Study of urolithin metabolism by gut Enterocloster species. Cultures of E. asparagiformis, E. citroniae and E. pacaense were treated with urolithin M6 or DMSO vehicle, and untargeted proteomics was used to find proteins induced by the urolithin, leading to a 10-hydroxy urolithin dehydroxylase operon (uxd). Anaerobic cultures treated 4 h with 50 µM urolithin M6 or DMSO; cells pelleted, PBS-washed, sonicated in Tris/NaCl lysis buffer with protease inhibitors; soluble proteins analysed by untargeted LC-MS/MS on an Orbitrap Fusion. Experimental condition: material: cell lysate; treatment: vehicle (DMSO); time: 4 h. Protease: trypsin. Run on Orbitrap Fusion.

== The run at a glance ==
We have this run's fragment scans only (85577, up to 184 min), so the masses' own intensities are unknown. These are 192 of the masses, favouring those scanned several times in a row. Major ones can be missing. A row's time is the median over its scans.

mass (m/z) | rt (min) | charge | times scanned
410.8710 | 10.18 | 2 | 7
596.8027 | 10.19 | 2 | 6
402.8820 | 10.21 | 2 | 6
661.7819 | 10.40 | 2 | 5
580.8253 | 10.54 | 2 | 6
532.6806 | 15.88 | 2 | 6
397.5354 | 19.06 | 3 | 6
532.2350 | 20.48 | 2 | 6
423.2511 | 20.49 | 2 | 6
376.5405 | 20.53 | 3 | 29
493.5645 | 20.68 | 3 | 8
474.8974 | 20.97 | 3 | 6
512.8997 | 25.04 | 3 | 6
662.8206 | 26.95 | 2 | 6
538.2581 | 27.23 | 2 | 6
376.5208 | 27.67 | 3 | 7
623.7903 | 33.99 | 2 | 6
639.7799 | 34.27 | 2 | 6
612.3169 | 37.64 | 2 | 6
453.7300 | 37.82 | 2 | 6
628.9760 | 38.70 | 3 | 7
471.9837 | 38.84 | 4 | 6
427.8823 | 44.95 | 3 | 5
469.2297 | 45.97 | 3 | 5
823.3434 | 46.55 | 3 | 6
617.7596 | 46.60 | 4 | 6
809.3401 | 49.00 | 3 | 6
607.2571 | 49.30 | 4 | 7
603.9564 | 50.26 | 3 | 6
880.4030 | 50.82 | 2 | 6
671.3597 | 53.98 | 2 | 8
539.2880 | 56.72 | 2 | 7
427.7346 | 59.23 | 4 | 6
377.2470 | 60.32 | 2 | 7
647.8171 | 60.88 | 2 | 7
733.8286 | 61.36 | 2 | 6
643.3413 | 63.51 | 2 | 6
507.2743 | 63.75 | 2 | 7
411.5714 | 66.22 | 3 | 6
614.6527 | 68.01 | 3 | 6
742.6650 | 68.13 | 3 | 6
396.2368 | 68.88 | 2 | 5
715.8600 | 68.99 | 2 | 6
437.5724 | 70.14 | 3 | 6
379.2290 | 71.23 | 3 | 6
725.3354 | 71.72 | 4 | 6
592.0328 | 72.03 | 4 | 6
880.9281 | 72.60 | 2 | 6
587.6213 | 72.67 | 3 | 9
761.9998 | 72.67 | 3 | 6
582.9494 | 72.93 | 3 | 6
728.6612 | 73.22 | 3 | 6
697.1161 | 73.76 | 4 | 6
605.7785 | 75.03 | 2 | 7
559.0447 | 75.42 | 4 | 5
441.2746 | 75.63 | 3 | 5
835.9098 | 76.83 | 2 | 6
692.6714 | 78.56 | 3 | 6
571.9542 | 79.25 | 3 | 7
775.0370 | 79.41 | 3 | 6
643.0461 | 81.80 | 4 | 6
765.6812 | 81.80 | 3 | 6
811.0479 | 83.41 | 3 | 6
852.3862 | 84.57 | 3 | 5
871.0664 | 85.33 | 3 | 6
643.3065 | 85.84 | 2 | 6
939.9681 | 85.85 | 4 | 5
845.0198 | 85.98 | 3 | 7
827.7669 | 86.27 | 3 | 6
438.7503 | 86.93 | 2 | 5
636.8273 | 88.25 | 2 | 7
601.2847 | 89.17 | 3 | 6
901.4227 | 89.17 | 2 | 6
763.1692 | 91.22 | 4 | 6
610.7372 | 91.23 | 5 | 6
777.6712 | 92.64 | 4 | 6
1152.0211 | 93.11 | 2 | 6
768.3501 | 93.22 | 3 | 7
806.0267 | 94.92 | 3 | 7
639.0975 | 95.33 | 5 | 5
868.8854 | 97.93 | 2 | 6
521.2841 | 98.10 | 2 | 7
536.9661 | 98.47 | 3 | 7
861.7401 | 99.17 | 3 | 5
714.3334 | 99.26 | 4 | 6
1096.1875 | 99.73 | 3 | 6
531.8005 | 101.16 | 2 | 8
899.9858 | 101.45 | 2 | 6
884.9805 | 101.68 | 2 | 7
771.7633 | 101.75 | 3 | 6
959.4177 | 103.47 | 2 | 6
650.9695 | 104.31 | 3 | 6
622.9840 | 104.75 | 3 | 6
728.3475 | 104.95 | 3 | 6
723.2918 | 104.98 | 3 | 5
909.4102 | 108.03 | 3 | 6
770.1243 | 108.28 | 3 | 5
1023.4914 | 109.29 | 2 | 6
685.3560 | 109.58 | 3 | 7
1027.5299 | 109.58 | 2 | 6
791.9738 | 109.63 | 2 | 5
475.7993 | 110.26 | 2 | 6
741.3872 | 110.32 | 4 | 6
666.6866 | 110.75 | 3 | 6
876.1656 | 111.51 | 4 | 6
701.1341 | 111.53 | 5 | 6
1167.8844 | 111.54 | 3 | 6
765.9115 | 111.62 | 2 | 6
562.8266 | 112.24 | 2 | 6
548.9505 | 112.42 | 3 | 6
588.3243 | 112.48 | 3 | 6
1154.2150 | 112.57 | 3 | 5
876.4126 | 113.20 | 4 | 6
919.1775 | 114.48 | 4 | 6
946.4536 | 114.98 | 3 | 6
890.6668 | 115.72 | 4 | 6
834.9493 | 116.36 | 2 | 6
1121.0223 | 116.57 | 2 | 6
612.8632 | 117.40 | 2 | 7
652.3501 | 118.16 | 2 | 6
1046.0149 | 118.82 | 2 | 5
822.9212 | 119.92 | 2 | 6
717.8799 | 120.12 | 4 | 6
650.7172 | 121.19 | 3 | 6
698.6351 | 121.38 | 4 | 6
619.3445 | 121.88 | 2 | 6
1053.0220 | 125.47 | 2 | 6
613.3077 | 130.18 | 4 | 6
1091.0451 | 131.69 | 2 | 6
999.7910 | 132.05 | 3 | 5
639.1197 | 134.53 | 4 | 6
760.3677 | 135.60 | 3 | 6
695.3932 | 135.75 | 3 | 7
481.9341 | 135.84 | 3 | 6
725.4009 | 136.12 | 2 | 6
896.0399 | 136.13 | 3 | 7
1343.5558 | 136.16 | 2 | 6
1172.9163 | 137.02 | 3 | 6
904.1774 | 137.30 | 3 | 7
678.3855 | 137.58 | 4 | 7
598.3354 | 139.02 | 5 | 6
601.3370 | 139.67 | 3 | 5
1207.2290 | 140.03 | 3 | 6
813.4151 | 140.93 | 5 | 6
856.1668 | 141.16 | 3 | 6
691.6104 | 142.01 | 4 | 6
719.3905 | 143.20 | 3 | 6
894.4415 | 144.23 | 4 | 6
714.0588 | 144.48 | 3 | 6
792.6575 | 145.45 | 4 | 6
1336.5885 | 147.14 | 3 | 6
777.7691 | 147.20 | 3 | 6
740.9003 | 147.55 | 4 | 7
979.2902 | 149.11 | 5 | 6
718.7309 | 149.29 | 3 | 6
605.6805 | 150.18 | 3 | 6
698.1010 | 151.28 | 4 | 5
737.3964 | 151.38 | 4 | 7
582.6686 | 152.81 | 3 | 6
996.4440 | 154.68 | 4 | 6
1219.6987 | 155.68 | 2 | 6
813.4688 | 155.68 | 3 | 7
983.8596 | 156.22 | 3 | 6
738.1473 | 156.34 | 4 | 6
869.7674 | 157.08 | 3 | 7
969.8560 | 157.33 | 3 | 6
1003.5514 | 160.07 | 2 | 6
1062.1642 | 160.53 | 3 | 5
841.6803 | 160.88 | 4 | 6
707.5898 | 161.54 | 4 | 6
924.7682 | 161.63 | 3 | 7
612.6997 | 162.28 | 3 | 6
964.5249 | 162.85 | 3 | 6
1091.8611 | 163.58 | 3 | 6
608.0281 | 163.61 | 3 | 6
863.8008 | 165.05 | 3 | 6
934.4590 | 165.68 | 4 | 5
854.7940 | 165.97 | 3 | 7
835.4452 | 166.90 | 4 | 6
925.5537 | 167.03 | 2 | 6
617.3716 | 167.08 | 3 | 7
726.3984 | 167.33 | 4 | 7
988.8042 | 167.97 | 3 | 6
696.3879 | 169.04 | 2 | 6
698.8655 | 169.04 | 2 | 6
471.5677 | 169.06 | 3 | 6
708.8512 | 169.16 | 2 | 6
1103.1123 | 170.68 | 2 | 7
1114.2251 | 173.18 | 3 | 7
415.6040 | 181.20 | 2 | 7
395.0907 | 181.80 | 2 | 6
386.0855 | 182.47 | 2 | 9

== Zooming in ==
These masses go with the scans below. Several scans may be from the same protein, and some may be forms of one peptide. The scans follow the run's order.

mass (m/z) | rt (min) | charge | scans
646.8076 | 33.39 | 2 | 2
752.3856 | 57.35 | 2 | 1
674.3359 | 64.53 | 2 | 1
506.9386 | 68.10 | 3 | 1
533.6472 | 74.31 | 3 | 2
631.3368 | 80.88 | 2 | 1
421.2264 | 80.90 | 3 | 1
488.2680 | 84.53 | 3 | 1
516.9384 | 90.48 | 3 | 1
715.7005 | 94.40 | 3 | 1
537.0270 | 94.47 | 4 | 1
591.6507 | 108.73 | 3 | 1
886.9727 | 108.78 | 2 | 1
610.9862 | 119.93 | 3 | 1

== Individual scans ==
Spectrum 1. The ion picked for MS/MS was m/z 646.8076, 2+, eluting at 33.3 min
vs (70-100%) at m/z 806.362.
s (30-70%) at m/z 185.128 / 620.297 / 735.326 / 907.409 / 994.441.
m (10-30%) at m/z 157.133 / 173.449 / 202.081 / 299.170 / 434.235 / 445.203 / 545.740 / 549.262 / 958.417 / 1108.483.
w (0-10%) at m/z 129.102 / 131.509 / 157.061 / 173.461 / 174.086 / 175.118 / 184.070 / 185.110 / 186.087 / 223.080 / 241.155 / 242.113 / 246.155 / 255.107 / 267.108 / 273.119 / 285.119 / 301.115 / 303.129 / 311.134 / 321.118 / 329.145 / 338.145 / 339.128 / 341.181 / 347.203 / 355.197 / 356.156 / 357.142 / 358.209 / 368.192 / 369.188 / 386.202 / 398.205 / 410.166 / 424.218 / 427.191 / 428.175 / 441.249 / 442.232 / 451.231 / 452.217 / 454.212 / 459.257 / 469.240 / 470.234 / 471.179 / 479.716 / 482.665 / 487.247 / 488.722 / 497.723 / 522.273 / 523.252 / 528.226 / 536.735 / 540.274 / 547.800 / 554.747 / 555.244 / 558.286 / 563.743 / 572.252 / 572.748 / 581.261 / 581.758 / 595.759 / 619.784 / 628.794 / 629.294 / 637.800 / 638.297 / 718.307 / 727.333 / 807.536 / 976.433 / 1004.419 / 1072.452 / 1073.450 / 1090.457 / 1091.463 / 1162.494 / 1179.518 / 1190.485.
What it could be:
1. LANSTADADSTAR - 99%
Fragment annotation: 157.133 is a2, 174.086 is NS-CO internal, 175.118 is y1, 184.070 is NS-H2O internal, 185.128 is b2, 186.087 is AN internal, 202.081 is NS internal, 246.155 is y2, 255.107 is ANS-H2O internal, 273.119 is ANS internal, 285.119 is NST-H2O internal, 299.170 is b3, 303.129 is NST internal, 347.203 is y3, 358.209 is a4, 368.192 is b4-H2O, 386.202 is b4, 434.235 is y4, 445.203 is y9-H2O++, 454.212 is y9++, 459.257 is a5, 469.240 is b5-H2O, 487.247 is b5, 488.722 is y10-H2O++, 497.723 is y10++, 540.274 is b6-H2O, 545.740 is y11-H2O++, 549.262 is y5, 554.747 is y11++, 558.286 is b6, 581.261 is y12-H2O++, 581.758 is y12-H2O++ isotope, 620.297 is y6, 637.800 is parent-H2O++, 638.297 is parent-NH3++, 735.326 is y7, 806.362 is y8, 907.409 is y9, 976.433 is y10-H2O, 994.441 is y10, 1091.463 is y11-NH3, 1108.483 is y11, 1162.494 is y12-NH3, 1179.518 is y12

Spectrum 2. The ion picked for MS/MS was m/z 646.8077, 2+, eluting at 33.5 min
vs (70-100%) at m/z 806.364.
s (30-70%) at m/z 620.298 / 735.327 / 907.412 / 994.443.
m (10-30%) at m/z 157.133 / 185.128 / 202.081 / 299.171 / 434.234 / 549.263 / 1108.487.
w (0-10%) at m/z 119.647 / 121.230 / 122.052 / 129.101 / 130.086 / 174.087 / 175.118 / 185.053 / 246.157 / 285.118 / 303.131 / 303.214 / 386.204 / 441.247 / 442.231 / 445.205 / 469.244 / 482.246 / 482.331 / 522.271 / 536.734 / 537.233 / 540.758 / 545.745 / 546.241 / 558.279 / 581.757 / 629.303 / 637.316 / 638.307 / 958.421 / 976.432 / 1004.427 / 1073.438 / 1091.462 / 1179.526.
The same precursor as scan 1 and at about the same time. Recurring here: that scan's y5, y6, y7, y8, y9, y10, y11 and y12.
What it could be:
1. LANSTADADSTAR - 99%
Fragment annotation: 157.133 is a2, 174.087 is NS-CO internal, 175.118 is y1, 185.128 is b2, 202.081 is NS internal, 246.157 is y2, 285.118 is NST-H2O internal, 299.171 is b3, 303.131 is NST internal, 386.204 is b4, 434.234 is y4, 445.205 is y9-H2O++, 469.244 is b5-H2O, 545.745 is y11-H2O++, 549.263 is y5, 581.757 is y12-NH3++, 620.298 is y6, 735.327 is y7, 806.364 is y8, 907.412 is y9, 976.432 is y10-H2O, 994.443 is y10, 1091.462 is y11-NH3, 1108.487 is y11, 1179.526 is y12

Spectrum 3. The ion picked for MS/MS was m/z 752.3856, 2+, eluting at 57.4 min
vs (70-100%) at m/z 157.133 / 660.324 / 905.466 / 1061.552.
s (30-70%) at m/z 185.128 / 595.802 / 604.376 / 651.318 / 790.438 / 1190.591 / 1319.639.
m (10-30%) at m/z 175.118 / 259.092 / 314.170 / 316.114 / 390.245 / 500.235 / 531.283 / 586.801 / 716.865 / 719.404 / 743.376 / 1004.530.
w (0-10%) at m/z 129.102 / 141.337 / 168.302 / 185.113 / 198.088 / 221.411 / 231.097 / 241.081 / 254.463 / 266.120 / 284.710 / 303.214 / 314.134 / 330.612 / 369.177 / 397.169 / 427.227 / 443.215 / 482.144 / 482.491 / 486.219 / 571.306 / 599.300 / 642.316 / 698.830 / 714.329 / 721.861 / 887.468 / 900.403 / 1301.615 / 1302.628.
What it could be:
1. AIEEGVDADTISKR - 99%
Fragment annotation: 157.133 is a2, 175.118 is y1, 185.128 is b2, 231.097 is EE-CO internal, 241.081 is EE-H2O internal, 259.092 is EE internal, 303.214 is y2, 314.170 is b3, 316.114 is EEG internal, 390.245 is y3, 443.215 is b4, 500.235 is b5, 531.283 is y10++, 571.306 is a6, 586.801 is y11-H2O++, 595.802 is y11++, 599.300 is b6, 604.376 is y5, 651.318 is y12-H2O++, 660.324 is y12++, 714.329 is b7, 716.865 is y13++, 719.404 is y6, 743.376 is parent-H2O++, 790.438 is y7, 905.466 is y8, 1004.530 is y9, 1061.552 is y10, 1190.591 is y11, 1301.615 is y12-H2O, 1302.628 is y12-NH3, 1319.639 is y12

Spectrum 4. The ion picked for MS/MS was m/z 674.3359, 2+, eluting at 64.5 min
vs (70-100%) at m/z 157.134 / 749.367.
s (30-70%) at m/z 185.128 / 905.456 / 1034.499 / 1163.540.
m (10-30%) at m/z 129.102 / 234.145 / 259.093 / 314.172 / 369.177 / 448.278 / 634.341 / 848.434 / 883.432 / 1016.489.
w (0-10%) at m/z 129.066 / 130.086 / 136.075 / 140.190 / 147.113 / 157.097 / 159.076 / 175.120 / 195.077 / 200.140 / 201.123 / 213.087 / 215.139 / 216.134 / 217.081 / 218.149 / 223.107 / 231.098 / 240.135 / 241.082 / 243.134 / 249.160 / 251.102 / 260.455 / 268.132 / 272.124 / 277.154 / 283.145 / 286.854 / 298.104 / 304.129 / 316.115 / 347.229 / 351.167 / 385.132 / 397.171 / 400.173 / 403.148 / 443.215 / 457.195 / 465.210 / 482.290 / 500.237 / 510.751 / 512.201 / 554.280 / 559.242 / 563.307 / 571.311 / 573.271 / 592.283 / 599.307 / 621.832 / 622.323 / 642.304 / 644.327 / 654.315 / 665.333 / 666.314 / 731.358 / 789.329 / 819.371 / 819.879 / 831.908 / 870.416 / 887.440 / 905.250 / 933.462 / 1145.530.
Against scan 3, the neutral mass is about 156.10 Da lighter. Shared peaks include scan 3's b2, b3, b4, b5 and b6. Shifted by that mass: scan 3's y2 to 147.113 (y1 here), y3 to 234.145 (y2 here), y5 to 448.278 (y4 here), y6 to 563.307 (y5 here), y7 to 634.341 (y6 here).
What it could be:
1. AIEEGVDADTISK - 99%
Fragment annotation: 129.102 is y1-H2O, 130.086 is y1-NH3, 147.113 is y1, 157.097 is GV internal, 157.134 is a2, 185.128 is b2, 201.123 is IS internal, 215.139 is TI internal, 216.134 is y2-H2O, 217.081 is DT internal, 231.098 is EE-CO internal, 234.145 is y2, 241.082 is EE-H2O internal, 243.134 is IE internal, 259.093 is EE internal, 272.124 is GVD internal, 298.104 is EEG-H2O internal, 314.172 is b3, 316.115 is EEG internal, 347.229 is y3, 403.148 is DADT internal, 443.215 is b4, 448.278 is y4, 500.237 is b5, 563.307 is y5, 571.311 is a6, 573.271 is y11-H2O++, 599.307 is b6, 634.341 is y6, 665.333 is parent-H2O++, 731.358 is y7-H2O, 749.367 is y7, 848.434 is y8, 887.440 is y9-H2O, 905.456 is y9, 1016.489 is y10-H2O, 1034.499 is y10, 1145.530 is y11-H2O, 1163.540 is y11

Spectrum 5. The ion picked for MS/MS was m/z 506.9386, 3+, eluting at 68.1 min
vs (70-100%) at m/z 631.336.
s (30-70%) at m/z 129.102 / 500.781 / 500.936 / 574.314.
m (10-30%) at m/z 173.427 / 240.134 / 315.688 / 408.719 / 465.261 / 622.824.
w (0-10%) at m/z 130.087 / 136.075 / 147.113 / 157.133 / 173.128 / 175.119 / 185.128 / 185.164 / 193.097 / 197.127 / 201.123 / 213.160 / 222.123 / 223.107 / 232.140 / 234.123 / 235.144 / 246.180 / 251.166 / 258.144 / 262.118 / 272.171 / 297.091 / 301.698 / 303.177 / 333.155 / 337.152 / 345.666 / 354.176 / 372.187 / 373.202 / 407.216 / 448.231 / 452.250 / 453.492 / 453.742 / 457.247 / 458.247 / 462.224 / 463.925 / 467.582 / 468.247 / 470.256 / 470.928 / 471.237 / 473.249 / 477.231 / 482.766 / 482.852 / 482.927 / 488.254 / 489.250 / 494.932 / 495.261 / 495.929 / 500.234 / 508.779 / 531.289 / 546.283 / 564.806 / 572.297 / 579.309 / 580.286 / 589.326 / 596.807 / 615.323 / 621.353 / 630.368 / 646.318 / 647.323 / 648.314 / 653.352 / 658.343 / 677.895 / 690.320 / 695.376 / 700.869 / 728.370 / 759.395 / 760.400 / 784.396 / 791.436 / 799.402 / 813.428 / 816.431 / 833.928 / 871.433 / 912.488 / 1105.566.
What it could be:
1. EKNFALADEIRGR - 99%
Fragment annotation: 157.133 is AL-CO internal, 175.119 is y1, 185.128 is AL internal, 232.140 is y2, 234.123 is NF-CO internal, 240.134 is b2-H2O, 251.166 is y4++, 258.144 is b2, 262.118 is NF internal, 315.688 is y5++, 333.155 is NFA internal, 354.176 is b3-H2O, 372.187 is b3, 373.202 is y6++, 408.719 is y7++, 463.925 is y12+++, 465.261 is y8++, 500.781 is y9++, 500.936 is parent-H2O+++, 574.314 is y10++, 622.824 is y11-NH3++, 630.368 is y5, 631.336 is y11++, 695.376 is y12++, 728.370 is y6-NH3, 799.402 is y7-NH3, 816.431 is y7, 871.433 is b8-H2O, 912.488 is y8-NH3

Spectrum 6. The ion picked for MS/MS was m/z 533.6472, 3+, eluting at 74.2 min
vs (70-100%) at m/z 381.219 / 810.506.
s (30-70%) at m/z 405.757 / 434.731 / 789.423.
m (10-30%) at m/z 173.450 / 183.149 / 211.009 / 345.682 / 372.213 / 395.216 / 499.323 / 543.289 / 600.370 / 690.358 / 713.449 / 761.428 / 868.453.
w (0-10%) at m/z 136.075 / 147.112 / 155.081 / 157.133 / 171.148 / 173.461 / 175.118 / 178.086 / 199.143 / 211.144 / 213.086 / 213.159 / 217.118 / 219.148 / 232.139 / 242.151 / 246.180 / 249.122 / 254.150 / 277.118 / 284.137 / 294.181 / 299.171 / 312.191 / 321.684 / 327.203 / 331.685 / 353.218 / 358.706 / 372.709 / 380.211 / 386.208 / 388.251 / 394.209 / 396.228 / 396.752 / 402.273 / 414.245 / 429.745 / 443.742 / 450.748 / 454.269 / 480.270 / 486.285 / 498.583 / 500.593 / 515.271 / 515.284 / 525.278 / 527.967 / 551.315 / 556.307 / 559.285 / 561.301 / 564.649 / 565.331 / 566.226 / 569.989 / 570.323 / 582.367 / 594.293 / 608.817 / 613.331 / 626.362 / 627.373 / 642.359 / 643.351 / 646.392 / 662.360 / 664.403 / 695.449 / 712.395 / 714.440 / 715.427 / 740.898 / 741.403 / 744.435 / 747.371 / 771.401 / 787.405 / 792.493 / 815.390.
What it could be:
1. RKEEFVPLTPGVVK - 99%
Fragment annotation: 147.112 is y1, 155.081 is PG internal, 171.148 is VV-CO internal, 183.149 is PL-CO internal, 199.143 is VV internal, 211.144 is PL internal, 246.180 is y2, 249.122 is EF-CO internal, 254.150 is PGV internal, 277.118 is EF internal, 294.181 is PLT-H2O internal, 312.191 is PLT internal, 345.682 is b5++, 353.218 is PGVV internal, 386.208 is b6-H2O++, 395.216 is b6++, 396.752 is y8-H2O++, 402.273 is y4, 405.757 is y8++, 414.245 is b3, 443.742 is b7++, 499.323 is y5, 525.278 is b4-H2O, 527.967 is parent-NH3+++, 543.289 is b4, 565.331 is PLTPGV internal, 600.370 is y6, 662.360 is a5, 690.358 is b5, 695.449 is y7-H2O, 713.449 is y7, 761.428 is a6, 789.423 is b6, 792.493 is y8-H2O, 810.506 is y8

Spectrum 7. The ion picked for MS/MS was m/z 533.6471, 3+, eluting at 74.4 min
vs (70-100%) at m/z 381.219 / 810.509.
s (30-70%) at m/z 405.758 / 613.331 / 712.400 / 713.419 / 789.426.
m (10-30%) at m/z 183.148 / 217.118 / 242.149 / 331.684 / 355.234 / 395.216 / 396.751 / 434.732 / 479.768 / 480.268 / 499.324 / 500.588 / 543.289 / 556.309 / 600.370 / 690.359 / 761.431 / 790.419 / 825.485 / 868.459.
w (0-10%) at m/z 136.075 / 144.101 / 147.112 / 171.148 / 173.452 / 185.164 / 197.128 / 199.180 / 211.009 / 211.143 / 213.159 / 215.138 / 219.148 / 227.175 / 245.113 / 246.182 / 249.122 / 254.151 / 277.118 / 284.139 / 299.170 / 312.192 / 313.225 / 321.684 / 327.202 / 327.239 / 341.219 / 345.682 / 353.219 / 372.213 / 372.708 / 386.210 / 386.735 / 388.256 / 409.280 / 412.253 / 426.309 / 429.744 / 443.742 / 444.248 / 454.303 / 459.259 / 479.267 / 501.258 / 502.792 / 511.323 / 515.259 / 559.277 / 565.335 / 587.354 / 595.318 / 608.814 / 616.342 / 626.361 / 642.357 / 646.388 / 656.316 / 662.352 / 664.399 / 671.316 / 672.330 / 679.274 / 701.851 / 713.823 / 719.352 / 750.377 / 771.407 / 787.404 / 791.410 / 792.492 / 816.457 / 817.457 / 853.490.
The same precursor as scan 6 and at about the same time. The peaks in common include scan 6's b6++, b7++, y1, y2, y5, y6, y8 and y8++.
What it could be:
1. RKEEFVPLTPGVVK - 99%
Fragment annotation: 147.112 is y1, 246.182 is y2, 254.151 is PGV internal, 312.192 is PLT internal, 327.239 is y3-H2O, 345.682 is b5++, 353.219 is PGVV internal, 386.210 is b6-H2O++, 395.216 is b6++, 396.751 is y8-H2O++, 405.758 is y8++, 443.742 is b7++, 499.324 is y5, 543.289 is b4, 565.335 is PLTPGV internal, 600.370 is y6, 690.359 is b5, 761.431 is a6, 771.407 is b6-H2O, 789.426 is b6, 792.492 is y8-H2O, 810.509 is y8, 868.459 is b7-H2O

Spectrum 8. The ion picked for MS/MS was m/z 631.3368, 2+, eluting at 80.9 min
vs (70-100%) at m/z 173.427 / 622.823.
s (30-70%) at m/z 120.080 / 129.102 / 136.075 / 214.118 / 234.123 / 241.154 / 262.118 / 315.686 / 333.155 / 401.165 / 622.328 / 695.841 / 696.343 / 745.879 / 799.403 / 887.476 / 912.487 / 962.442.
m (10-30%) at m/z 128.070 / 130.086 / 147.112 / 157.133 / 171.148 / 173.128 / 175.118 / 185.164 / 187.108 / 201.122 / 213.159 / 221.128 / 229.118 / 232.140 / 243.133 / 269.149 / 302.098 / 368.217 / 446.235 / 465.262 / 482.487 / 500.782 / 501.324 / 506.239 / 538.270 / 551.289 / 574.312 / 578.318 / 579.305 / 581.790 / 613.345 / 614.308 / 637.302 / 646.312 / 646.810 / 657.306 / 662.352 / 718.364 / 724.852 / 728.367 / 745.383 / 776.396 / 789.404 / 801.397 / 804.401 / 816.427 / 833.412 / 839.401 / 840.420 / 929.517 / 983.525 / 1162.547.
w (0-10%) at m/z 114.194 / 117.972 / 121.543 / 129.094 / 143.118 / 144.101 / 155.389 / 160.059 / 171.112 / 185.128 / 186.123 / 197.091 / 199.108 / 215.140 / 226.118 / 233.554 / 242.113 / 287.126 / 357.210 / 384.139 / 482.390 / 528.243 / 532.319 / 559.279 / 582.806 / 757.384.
Relative to scan 5, the neutral mass is about 257.13 Da lighter. The peaks in common include that scan's y1, y2, y5++, y7, y8++, y9++ and y10++.
What it could be:
1. NFALADEIRGR - 99%
Fragment annotation: 120.080 is immonium F, 175.118 is y1, 232.140 is y2, 234.123 is a2, 262.118 is b2, 315.686 is y5++, 333.155 is b3, 446.235 is b4, 465.262 is y8++, 500.782 is y9++, 501.324 is y4, 574.312 is y10++, 613.345 is y5-NH3, 622.328 is parent-H2O++, 622.823 is parent-NH3++, 728.367 is y6-NH3, 745.383 is y6, 799.403 is y7-NH3, 816.427 is y7, 912.487 is y8-NH3, 929.517 is y8, 983.525 is y9-NH3

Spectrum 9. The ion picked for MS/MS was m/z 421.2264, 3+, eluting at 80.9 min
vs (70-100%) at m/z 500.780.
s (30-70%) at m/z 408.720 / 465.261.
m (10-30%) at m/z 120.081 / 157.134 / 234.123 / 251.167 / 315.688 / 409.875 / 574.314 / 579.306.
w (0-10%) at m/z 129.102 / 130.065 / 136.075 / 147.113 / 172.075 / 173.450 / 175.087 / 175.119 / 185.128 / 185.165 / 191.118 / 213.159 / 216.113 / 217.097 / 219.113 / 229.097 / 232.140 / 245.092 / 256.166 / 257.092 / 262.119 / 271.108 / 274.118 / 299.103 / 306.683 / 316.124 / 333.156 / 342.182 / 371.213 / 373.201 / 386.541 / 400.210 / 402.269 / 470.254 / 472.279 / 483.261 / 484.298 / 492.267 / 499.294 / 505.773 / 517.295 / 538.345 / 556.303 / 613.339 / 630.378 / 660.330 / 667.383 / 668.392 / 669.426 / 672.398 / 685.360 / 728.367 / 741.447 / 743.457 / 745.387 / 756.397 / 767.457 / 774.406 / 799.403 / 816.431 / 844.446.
The same neutral mass as scan 8, in a different charge state and at about the same time. The peaks in common include that scan's b3, y1, y2, y5++, y7, y8++, y9++ and y10++.
What it could be:
1. NFALADEIRGR - 99%
Fragment annotation: 120.081 is immonium F, 157.134 is AL-CO internal, 175.119 is y1, 185.128 is AL internal, 191.118 is FA-CO internal, 219.113 is FA internal, 232.140 is y2, 234.123 is a2, 245.092 is b2-NH3, 251.167 is y4++, 256.166 is ALA internal, 262.119 is b2, 306.683 is y5-H2O++, 315.688 is y5++, 333.156 is b3, 371.213 is y3-NH3, 373.201 is y6++, 400.210 is y7-NH3++, 408.720 is y7++, 465.261 is y8++, 484.298 is y4-NH3, 492.267 is y9-NH3++, 500.780 is y9++, 574.314 is y10++, 613.339 is y5-NH3, 728.367 is y6-NH3, 799.403 is y7-NH3, 816.431 is y7

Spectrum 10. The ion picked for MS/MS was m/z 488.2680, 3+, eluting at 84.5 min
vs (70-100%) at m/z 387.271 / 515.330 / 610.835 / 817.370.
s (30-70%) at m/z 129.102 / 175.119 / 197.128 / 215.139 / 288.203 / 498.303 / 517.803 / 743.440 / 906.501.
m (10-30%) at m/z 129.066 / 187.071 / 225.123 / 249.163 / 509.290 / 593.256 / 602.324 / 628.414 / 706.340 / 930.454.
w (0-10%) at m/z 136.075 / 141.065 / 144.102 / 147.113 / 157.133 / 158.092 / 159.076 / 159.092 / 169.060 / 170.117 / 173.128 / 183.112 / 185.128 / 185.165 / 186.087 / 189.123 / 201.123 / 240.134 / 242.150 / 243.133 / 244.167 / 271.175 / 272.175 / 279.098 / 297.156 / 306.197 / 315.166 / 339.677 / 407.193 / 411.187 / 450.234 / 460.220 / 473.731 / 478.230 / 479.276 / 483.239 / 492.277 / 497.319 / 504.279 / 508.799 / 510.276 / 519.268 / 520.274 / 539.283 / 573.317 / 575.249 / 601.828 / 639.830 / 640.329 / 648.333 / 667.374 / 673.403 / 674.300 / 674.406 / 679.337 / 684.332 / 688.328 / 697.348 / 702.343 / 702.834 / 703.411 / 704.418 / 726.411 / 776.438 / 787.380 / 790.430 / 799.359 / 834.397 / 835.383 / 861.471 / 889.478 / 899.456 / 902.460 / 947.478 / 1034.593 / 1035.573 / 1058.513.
What it could be:
1. EIGEKYDLQVLR - 99%
Fragment annotation: 136.075 is immonium Y, 158.092 is y1-NH3, 159.076 is GE-CO internal, 169.060 is GE-H2O internal, 175.119 is y1, 187.071 is GE internal, 215.139 is a2, 225.123 is b2-H2O, 242.150 is LQ internal, 243.133 is b2, 271.175 is y2-NH3, 279.098 is YD internal, 288.203 is y2, 297.156 is GEK-H2O internal, 306.197 is y5-NH3++, 315.166 is GEK internal, 387.271 is y3, 407.193 is KYD internal, 411.187 is b4-H2O, 478.230 is GEKY internal, 497.319 is y4-H2O, 498.303 is y4-NH3, 508.799 is y8-H2O++, 509.290 is y8-NH3++, 515.330 is y4, 517.803 is y8++, 520.274 is KYDL internal, 539.283 is b5-H2O, 573.317 is y9-H2O++, 601.828 is y10-H2O++, 602.324 is y10-NH3++, 610.835 is y10++, 628.414 is y5, 667.374 is y11++, 702.343 is b6-H2O, 726.411 is y6-NH3, 743.440 is y6, 817.370 is b7-H2O, 835.383 is b7, 889.478 is y7-NH3, 906.501 is y7, 930.454 is b8-H2O, 1034.593 is y8, 1058.513 is b9-H2O

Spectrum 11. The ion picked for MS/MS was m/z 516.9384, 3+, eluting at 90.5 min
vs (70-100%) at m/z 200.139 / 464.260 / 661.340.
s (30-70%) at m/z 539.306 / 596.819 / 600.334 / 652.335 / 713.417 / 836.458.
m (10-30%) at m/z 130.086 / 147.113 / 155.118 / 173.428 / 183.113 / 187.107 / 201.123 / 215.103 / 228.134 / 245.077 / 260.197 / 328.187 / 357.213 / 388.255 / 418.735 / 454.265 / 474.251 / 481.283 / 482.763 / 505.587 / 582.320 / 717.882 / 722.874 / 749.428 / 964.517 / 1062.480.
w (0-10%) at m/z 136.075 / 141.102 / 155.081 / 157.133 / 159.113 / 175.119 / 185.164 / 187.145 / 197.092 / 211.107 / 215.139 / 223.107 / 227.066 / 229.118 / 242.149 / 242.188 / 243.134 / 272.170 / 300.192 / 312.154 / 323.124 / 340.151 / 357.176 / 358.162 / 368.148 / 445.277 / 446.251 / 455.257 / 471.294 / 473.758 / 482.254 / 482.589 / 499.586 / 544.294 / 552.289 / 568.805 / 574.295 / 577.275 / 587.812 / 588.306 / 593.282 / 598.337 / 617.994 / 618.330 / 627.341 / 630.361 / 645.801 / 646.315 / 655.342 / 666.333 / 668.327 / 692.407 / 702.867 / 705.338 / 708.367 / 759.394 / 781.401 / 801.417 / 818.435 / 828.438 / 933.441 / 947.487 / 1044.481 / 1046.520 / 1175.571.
What it could be:
1. NLEDLQSGFREIK - 99%
Fragment annotation: 130.086 is y1-NH3, 147.113 is y1, 200.139 is a2, 201.123 is DL-CO internal, 211.107 is b2-NH3, 215.139 is LE-CO internal, 227.066 is ED-H2O internal, 228.134 is b2, 229.118 is DL internal, 242.149 is LQ internal, 242.188 is y2-H2O, 243.134 is LE internal, 245.077 is ED internal, 260.197 is y2, 340.151 is b3-NH3, 357.176 is b3, 358.162 is LED internal, 418.735 is y7++, 473.758 is y8-H2O++, 474.251 is y8-NH3++, 482.763 is y8++, 539.306 is y9++, 587.812 is y10-H2O++, 588.306 is y10-NH3++, 596.819 is y10++, 652.335 is y11-H2O++, 661.340 is y11++, 692.407 is y5, 717.882 is y12++, 749.428 is y6, 836.458 is y7, 947.487 is y8-NH3, 964.517 is y8

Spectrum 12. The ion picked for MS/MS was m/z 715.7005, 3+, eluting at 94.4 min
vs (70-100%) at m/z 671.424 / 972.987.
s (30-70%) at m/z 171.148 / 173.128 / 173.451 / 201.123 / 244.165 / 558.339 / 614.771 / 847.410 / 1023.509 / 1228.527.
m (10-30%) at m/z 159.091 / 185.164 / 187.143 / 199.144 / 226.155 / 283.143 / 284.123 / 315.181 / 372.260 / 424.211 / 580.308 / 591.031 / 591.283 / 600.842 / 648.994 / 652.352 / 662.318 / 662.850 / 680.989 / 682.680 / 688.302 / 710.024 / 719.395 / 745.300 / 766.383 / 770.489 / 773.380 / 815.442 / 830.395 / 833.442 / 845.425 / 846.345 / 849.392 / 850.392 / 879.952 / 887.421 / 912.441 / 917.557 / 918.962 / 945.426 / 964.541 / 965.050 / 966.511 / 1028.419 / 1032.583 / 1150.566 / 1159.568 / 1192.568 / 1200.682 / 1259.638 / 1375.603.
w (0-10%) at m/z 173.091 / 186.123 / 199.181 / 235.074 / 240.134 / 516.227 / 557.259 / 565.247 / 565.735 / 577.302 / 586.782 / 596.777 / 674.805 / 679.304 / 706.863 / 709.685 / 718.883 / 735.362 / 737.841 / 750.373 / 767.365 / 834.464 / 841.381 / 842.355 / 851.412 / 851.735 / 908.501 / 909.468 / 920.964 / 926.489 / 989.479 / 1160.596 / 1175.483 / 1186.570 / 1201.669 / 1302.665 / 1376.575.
What it could be:
1. VTGEEGKEDPADFVLWKPK - 99%
Fragment annotation: 159.091 is immonium W, 173.128 is a2, 186.123 is GK internal, 201.123 is b2, 226.155 is y2-H2O, 240.134 is b3-H2O, 244.165 is y2, 284.123 is DPA internal, 315.181 is WK internal, 372.260 is y3, 516.227 is b5, 557.259 is b11++, 558.339 is y4, 600.842 is y10++, 614.771 is b12++, 648.994 is y17+++, 671.424 is y5, 679.304 is b13-H2O++, 682.680 is y18+++, 688.302 is b13++, 709.685 is parent-H2O+++, 710.024 is parent-NH3+++, 737.841 is b14++, 770.489 is y6, 815.442 is y14++, 830.395 is b8, 879.952 is y15++, 887.421 is b16++, 917.557 is y7, 945.426 is b9, 972.987 is y17++, 1023.509 is y18++, 1032.583 is y8, 1200.682 is y10, 1228.527 is b12, 1375.603 is b13

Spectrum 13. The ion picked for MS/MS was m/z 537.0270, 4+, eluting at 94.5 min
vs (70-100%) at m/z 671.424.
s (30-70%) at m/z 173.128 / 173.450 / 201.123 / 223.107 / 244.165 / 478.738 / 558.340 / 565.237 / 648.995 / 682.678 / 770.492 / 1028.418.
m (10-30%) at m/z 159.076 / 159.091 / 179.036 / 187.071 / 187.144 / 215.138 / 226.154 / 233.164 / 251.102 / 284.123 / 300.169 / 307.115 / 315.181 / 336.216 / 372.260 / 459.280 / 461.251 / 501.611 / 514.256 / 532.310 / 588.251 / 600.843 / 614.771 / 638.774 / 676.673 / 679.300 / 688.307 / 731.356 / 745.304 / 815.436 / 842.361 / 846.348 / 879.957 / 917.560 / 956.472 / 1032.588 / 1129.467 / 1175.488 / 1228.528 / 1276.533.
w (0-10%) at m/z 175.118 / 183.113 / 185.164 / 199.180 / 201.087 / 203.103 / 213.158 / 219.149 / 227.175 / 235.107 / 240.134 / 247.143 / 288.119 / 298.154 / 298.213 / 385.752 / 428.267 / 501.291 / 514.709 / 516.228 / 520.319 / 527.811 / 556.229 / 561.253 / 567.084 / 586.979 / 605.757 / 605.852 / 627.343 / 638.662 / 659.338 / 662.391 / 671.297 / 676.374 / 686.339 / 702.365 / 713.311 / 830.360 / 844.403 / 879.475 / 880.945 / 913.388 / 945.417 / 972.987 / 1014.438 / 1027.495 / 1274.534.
The same neutral mass as scan 12, at another charge and at about the same time. The peaks in common include that scan's y7, y8, y10++, y14++, y15++, y17++, y17+++ and y18+++.
What it could be:
1. VTGEEGKEDPADFVLWKPK - 99%
Fragment annotation: 159.076 is TG internal, 159.091 is immonium W, 173.128 is a2, 183.113 is b2-H2O, 185.164 is VL-CO internal, 187.071 is GE internal, 201.123 is b2, 213.158 is VL internal, 219.149 is FV-CO internal, 226.154 is y2-H2O, 240.134 is b3-H2O, 244.165 is y2, 247.143 is FV internal, 284.123 is DPA internal, 288.119 is TGE internal, 300.169 is LW internal, 315.181 is WK internal, 336.216 is y5++, 372.260 is y3, 385.752 is y6++, 428.267 is LWK internal, 459.280 is y7++, 516.228 is b5, 558.340 is y4, 586.979 is y15+++, 600.843 is y10++, 614.771 is b12++, 648.995 is y17+++, 671.424 is y5, 679.300 is b13-H2O++, 682.678 is y18+++, 688.307 is b13++, 770.492 is y6, 815.436 is y14++, 879.957 is y15++, 917.560 is y7, 945.417 is b9, 972.987 is y17++, 1032.588 is y8, 1228.528 is b12

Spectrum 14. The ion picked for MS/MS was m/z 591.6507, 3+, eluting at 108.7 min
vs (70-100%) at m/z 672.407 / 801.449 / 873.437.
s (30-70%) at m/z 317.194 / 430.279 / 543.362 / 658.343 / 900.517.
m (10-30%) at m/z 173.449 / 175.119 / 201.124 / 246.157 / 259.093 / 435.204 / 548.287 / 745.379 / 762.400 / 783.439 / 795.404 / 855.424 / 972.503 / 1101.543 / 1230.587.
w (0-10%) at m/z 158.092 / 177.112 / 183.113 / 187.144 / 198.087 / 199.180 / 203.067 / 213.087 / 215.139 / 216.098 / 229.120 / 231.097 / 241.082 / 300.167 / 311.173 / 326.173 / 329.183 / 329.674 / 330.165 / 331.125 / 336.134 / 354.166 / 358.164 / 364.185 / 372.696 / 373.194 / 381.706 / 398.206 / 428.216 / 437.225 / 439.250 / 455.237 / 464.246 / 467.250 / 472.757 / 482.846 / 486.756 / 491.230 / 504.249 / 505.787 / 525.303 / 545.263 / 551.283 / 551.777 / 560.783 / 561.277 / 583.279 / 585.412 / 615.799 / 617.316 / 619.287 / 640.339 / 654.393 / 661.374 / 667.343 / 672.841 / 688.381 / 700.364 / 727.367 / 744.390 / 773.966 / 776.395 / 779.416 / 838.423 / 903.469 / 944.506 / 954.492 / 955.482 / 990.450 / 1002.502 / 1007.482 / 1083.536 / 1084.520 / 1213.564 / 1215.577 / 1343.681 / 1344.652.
What it could be:
1. KAETLDSQVEELIAAR - 99%
Fragment annotation: 158.092 is y1-NH3, 175.119 is y1, 183.113 is b2-NH3, 187.144 is TL-CO internal, 198.087 is SQ-H2O internal, 201.124 is LD-CO internal, 203.067 is DS internal, 213.087 is ET-H2O internal, 215.139 is TL internal, 216.098 is SQ internal, 229.120 is LD internal, 231.097 is ET internal, 241.082 is EE-H2O internal, 246.157 is y2, 259.093 is EE internal, 300.167 is y3-NH3, 311.173 is b3-H2O, 317.194 is y3, 329.183 is b3, 329.674 is b6++, 330.165 is TLD internal, 331.125 is DSQ internal, 358.164 is VEE internal, 364.185 is b7-H2O++, 373.194 is b7++, 428.216 is b8-H2O++, 430.279 is y4, 437.225 is b8++, 486.756 is b9++, 505.787 is y9-H2O++, 525.303 is b5-H2O, 543.362 is y5, 551.283 is b10++, 615.799 is b11++, 640.339 is b6-H2O, 654.393 is y6-H2O, 658.343 is b6, 672.407 is y6, 727.367 is b7-H2O, 745.379 is b7, 783.439 is y7-H2O, 801.449 is y7, 855.424 is b8-H2O, 873.437 is b8, 900.517 is y8, 944.506 is a9, 954.492 is b9-H2O, 955.482 is b9-NH3, 972.503 is b9, 1083.536 is b10-H2O, 1084.520 is b10-NH3, 1101.543 is b10, 1213.564 is b11-NH3, 1230.587 is b11, 1343.681 is b12

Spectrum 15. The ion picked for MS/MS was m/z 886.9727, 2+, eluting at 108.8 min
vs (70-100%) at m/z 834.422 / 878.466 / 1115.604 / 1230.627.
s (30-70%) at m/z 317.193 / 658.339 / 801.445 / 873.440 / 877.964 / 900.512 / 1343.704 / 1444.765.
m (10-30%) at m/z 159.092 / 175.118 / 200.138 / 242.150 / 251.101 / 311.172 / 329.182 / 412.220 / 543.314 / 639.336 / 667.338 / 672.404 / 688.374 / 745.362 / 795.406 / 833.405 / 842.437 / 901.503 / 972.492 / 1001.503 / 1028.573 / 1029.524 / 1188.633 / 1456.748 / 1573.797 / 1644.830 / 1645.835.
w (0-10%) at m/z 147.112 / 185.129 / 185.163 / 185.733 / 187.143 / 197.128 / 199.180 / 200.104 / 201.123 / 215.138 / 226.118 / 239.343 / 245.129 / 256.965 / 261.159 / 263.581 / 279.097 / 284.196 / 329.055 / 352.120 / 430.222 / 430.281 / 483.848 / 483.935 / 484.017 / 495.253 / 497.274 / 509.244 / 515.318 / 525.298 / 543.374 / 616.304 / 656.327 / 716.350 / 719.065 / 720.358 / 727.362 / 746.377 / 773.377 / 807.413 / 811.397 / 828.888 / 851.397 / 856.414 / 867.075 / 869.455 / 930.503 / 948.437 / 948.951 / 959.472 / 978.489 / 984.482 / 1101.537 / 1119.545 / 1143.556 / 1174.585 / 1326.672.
Same neutral mass as scan 14, in a different charge state and at about the same time. The peaks in common include scan 14's b9, b10, y1, y3, y4, y6, y7 and y8.
What it could be:
1. KAETLDSQVEELIAAR - 99%
Fragment annotation: 175.118 is y1, 185.129 is IA internal, 187.143 is TL-CO internal, 197.128 is TL-H2O internal, 200.138 is b2, 215.138 is TL internal, 311.172 is b3-H2O, 317.193 is y3, 329.182 is b3, 412.220 is b4-H2O, 430.222 is b4, 430.281 is y4, 515.318 is a5, 525.298 is b5-H2O, 543.314 is b5, 658.339 is b6, 672.404 is y6, 720.358 is b13-NH3++, 727.362 is b7-H2O, 745.362 is b7, 801.445 is y7, 856.414 is b8-NH3, 873.440 is b8, 877.964 is parent-H2O++, 878.466 is parent-NH3++, 900.512 is y8, 972.492 is b9, 1028.573 is y9, 1101.537 is b10, 1115.604 is y10, 1230.627 is y11, 1326.672 is y12-NH3, 1343.704 is y12, 1444.765 is y13, 1456.748 is b13, 1573.797 is y14, 1644.830 is y15, 1645.835 is y15 isotope

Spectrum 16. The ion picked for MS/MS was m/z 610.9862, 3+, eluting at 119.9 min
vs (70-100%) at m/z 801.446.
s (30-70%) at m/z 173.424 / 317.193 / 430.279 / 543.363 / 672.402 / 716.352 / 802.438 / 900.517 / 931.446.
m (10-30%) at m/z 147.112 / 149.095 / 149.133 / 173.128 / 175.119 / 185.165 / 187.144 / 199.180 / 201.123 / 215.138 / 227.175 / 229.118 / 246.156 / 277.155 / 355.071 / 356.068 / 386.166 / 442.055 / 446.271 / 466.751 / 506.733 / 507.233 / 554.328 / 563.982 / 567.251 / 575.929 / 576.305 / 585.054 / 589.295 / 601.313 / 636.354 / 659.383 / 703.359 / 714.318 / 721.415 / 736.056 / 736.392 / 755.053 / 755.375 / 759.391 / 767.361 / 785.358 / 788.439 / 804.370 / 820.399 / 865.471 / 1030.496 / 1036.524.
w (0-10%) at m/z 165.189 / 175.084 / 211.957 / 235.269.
Relative to scan 15, this peptide measures about 58.01 Da heavier. The peaks in common include scan 15's y1, y3, y4, y6, y7 and y8. Moved by the same mass: scan 15's b5 to 601.313, b6 to 716.352, b8 to 931.446, b9 to 1030.496.
What it could be:
1. K[Carboxymethyl]AETLDSQVEELIAAR - 70%
Fragment annotation: 175.119 is y1, 187.144 is TL-CO internal, 199.180 is LI-CO internal, 201.123 is LD-CO internal, 215.138 is TL internal, 227.175 is LI internal, 229.118 is LD internal, 246.156 is y2, 317.193 is y3, 430.279 is y4, 543.363 is y5, 601.313 is b5, 672.402 is y6, 716.352 is b6, 785.358 is b7-H2O, 801.446 is y7, 820.399 is b15-NH3++, 900.517 is y8, 931.446 is b8, 1030.496 is b9

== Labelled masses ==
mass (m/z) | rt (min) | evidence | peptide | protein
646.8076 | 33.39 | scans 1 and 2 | LANSTADADSTAR | cysS
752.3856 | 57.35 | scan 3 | AIEEGVDADTISKR | cysS
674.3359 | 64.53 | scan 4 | AIEEGVDADTISK | cysS
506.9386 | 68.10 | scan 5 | EKNFALADEIRGR | cysS
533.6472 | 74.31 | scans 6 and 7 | RKEEFVPLTPGVVK | cysS
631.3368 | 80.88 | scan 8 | NFALADEIRGR | cysS
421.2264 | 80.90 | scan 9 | NFALADEIRGR | cysS
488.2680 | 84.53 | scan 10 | EIGEKYDLQVLR | cysS
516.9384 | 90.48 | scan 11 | NLEDLQSGFREIK | cysS
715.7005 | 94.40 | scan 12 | VTGEEGKEDPADFVLWKPK | cysS
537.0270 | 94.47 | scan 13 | VTGEEGKEDPADFVLWKPK | cysS
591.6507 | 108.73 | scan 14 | KAETLDSQVEELIAAR | cysS
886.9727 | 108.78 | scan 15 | KAETLDSQVEELIAAR | cysS
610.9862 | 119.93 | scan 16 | K[Carboxymethyl]AETLDSQVEELIAAR (uncertain) | cysS, if the peptide is right

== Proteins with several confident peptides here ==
- Scans 1, 2, 3, 4, 5, 6, 7, 8, 9, 10, 11, 12, 13, 14 and 15: 10 peptides of Cysteine--tRNA ligase (cysS, C0CXI1, [Clostridium] asparagiforme). These scans cover residues 10-23, 77-90, 158-189, 281-292, 381-393, 416-431 and 437-449 of its 469 residues. Scan 16 may belong here too.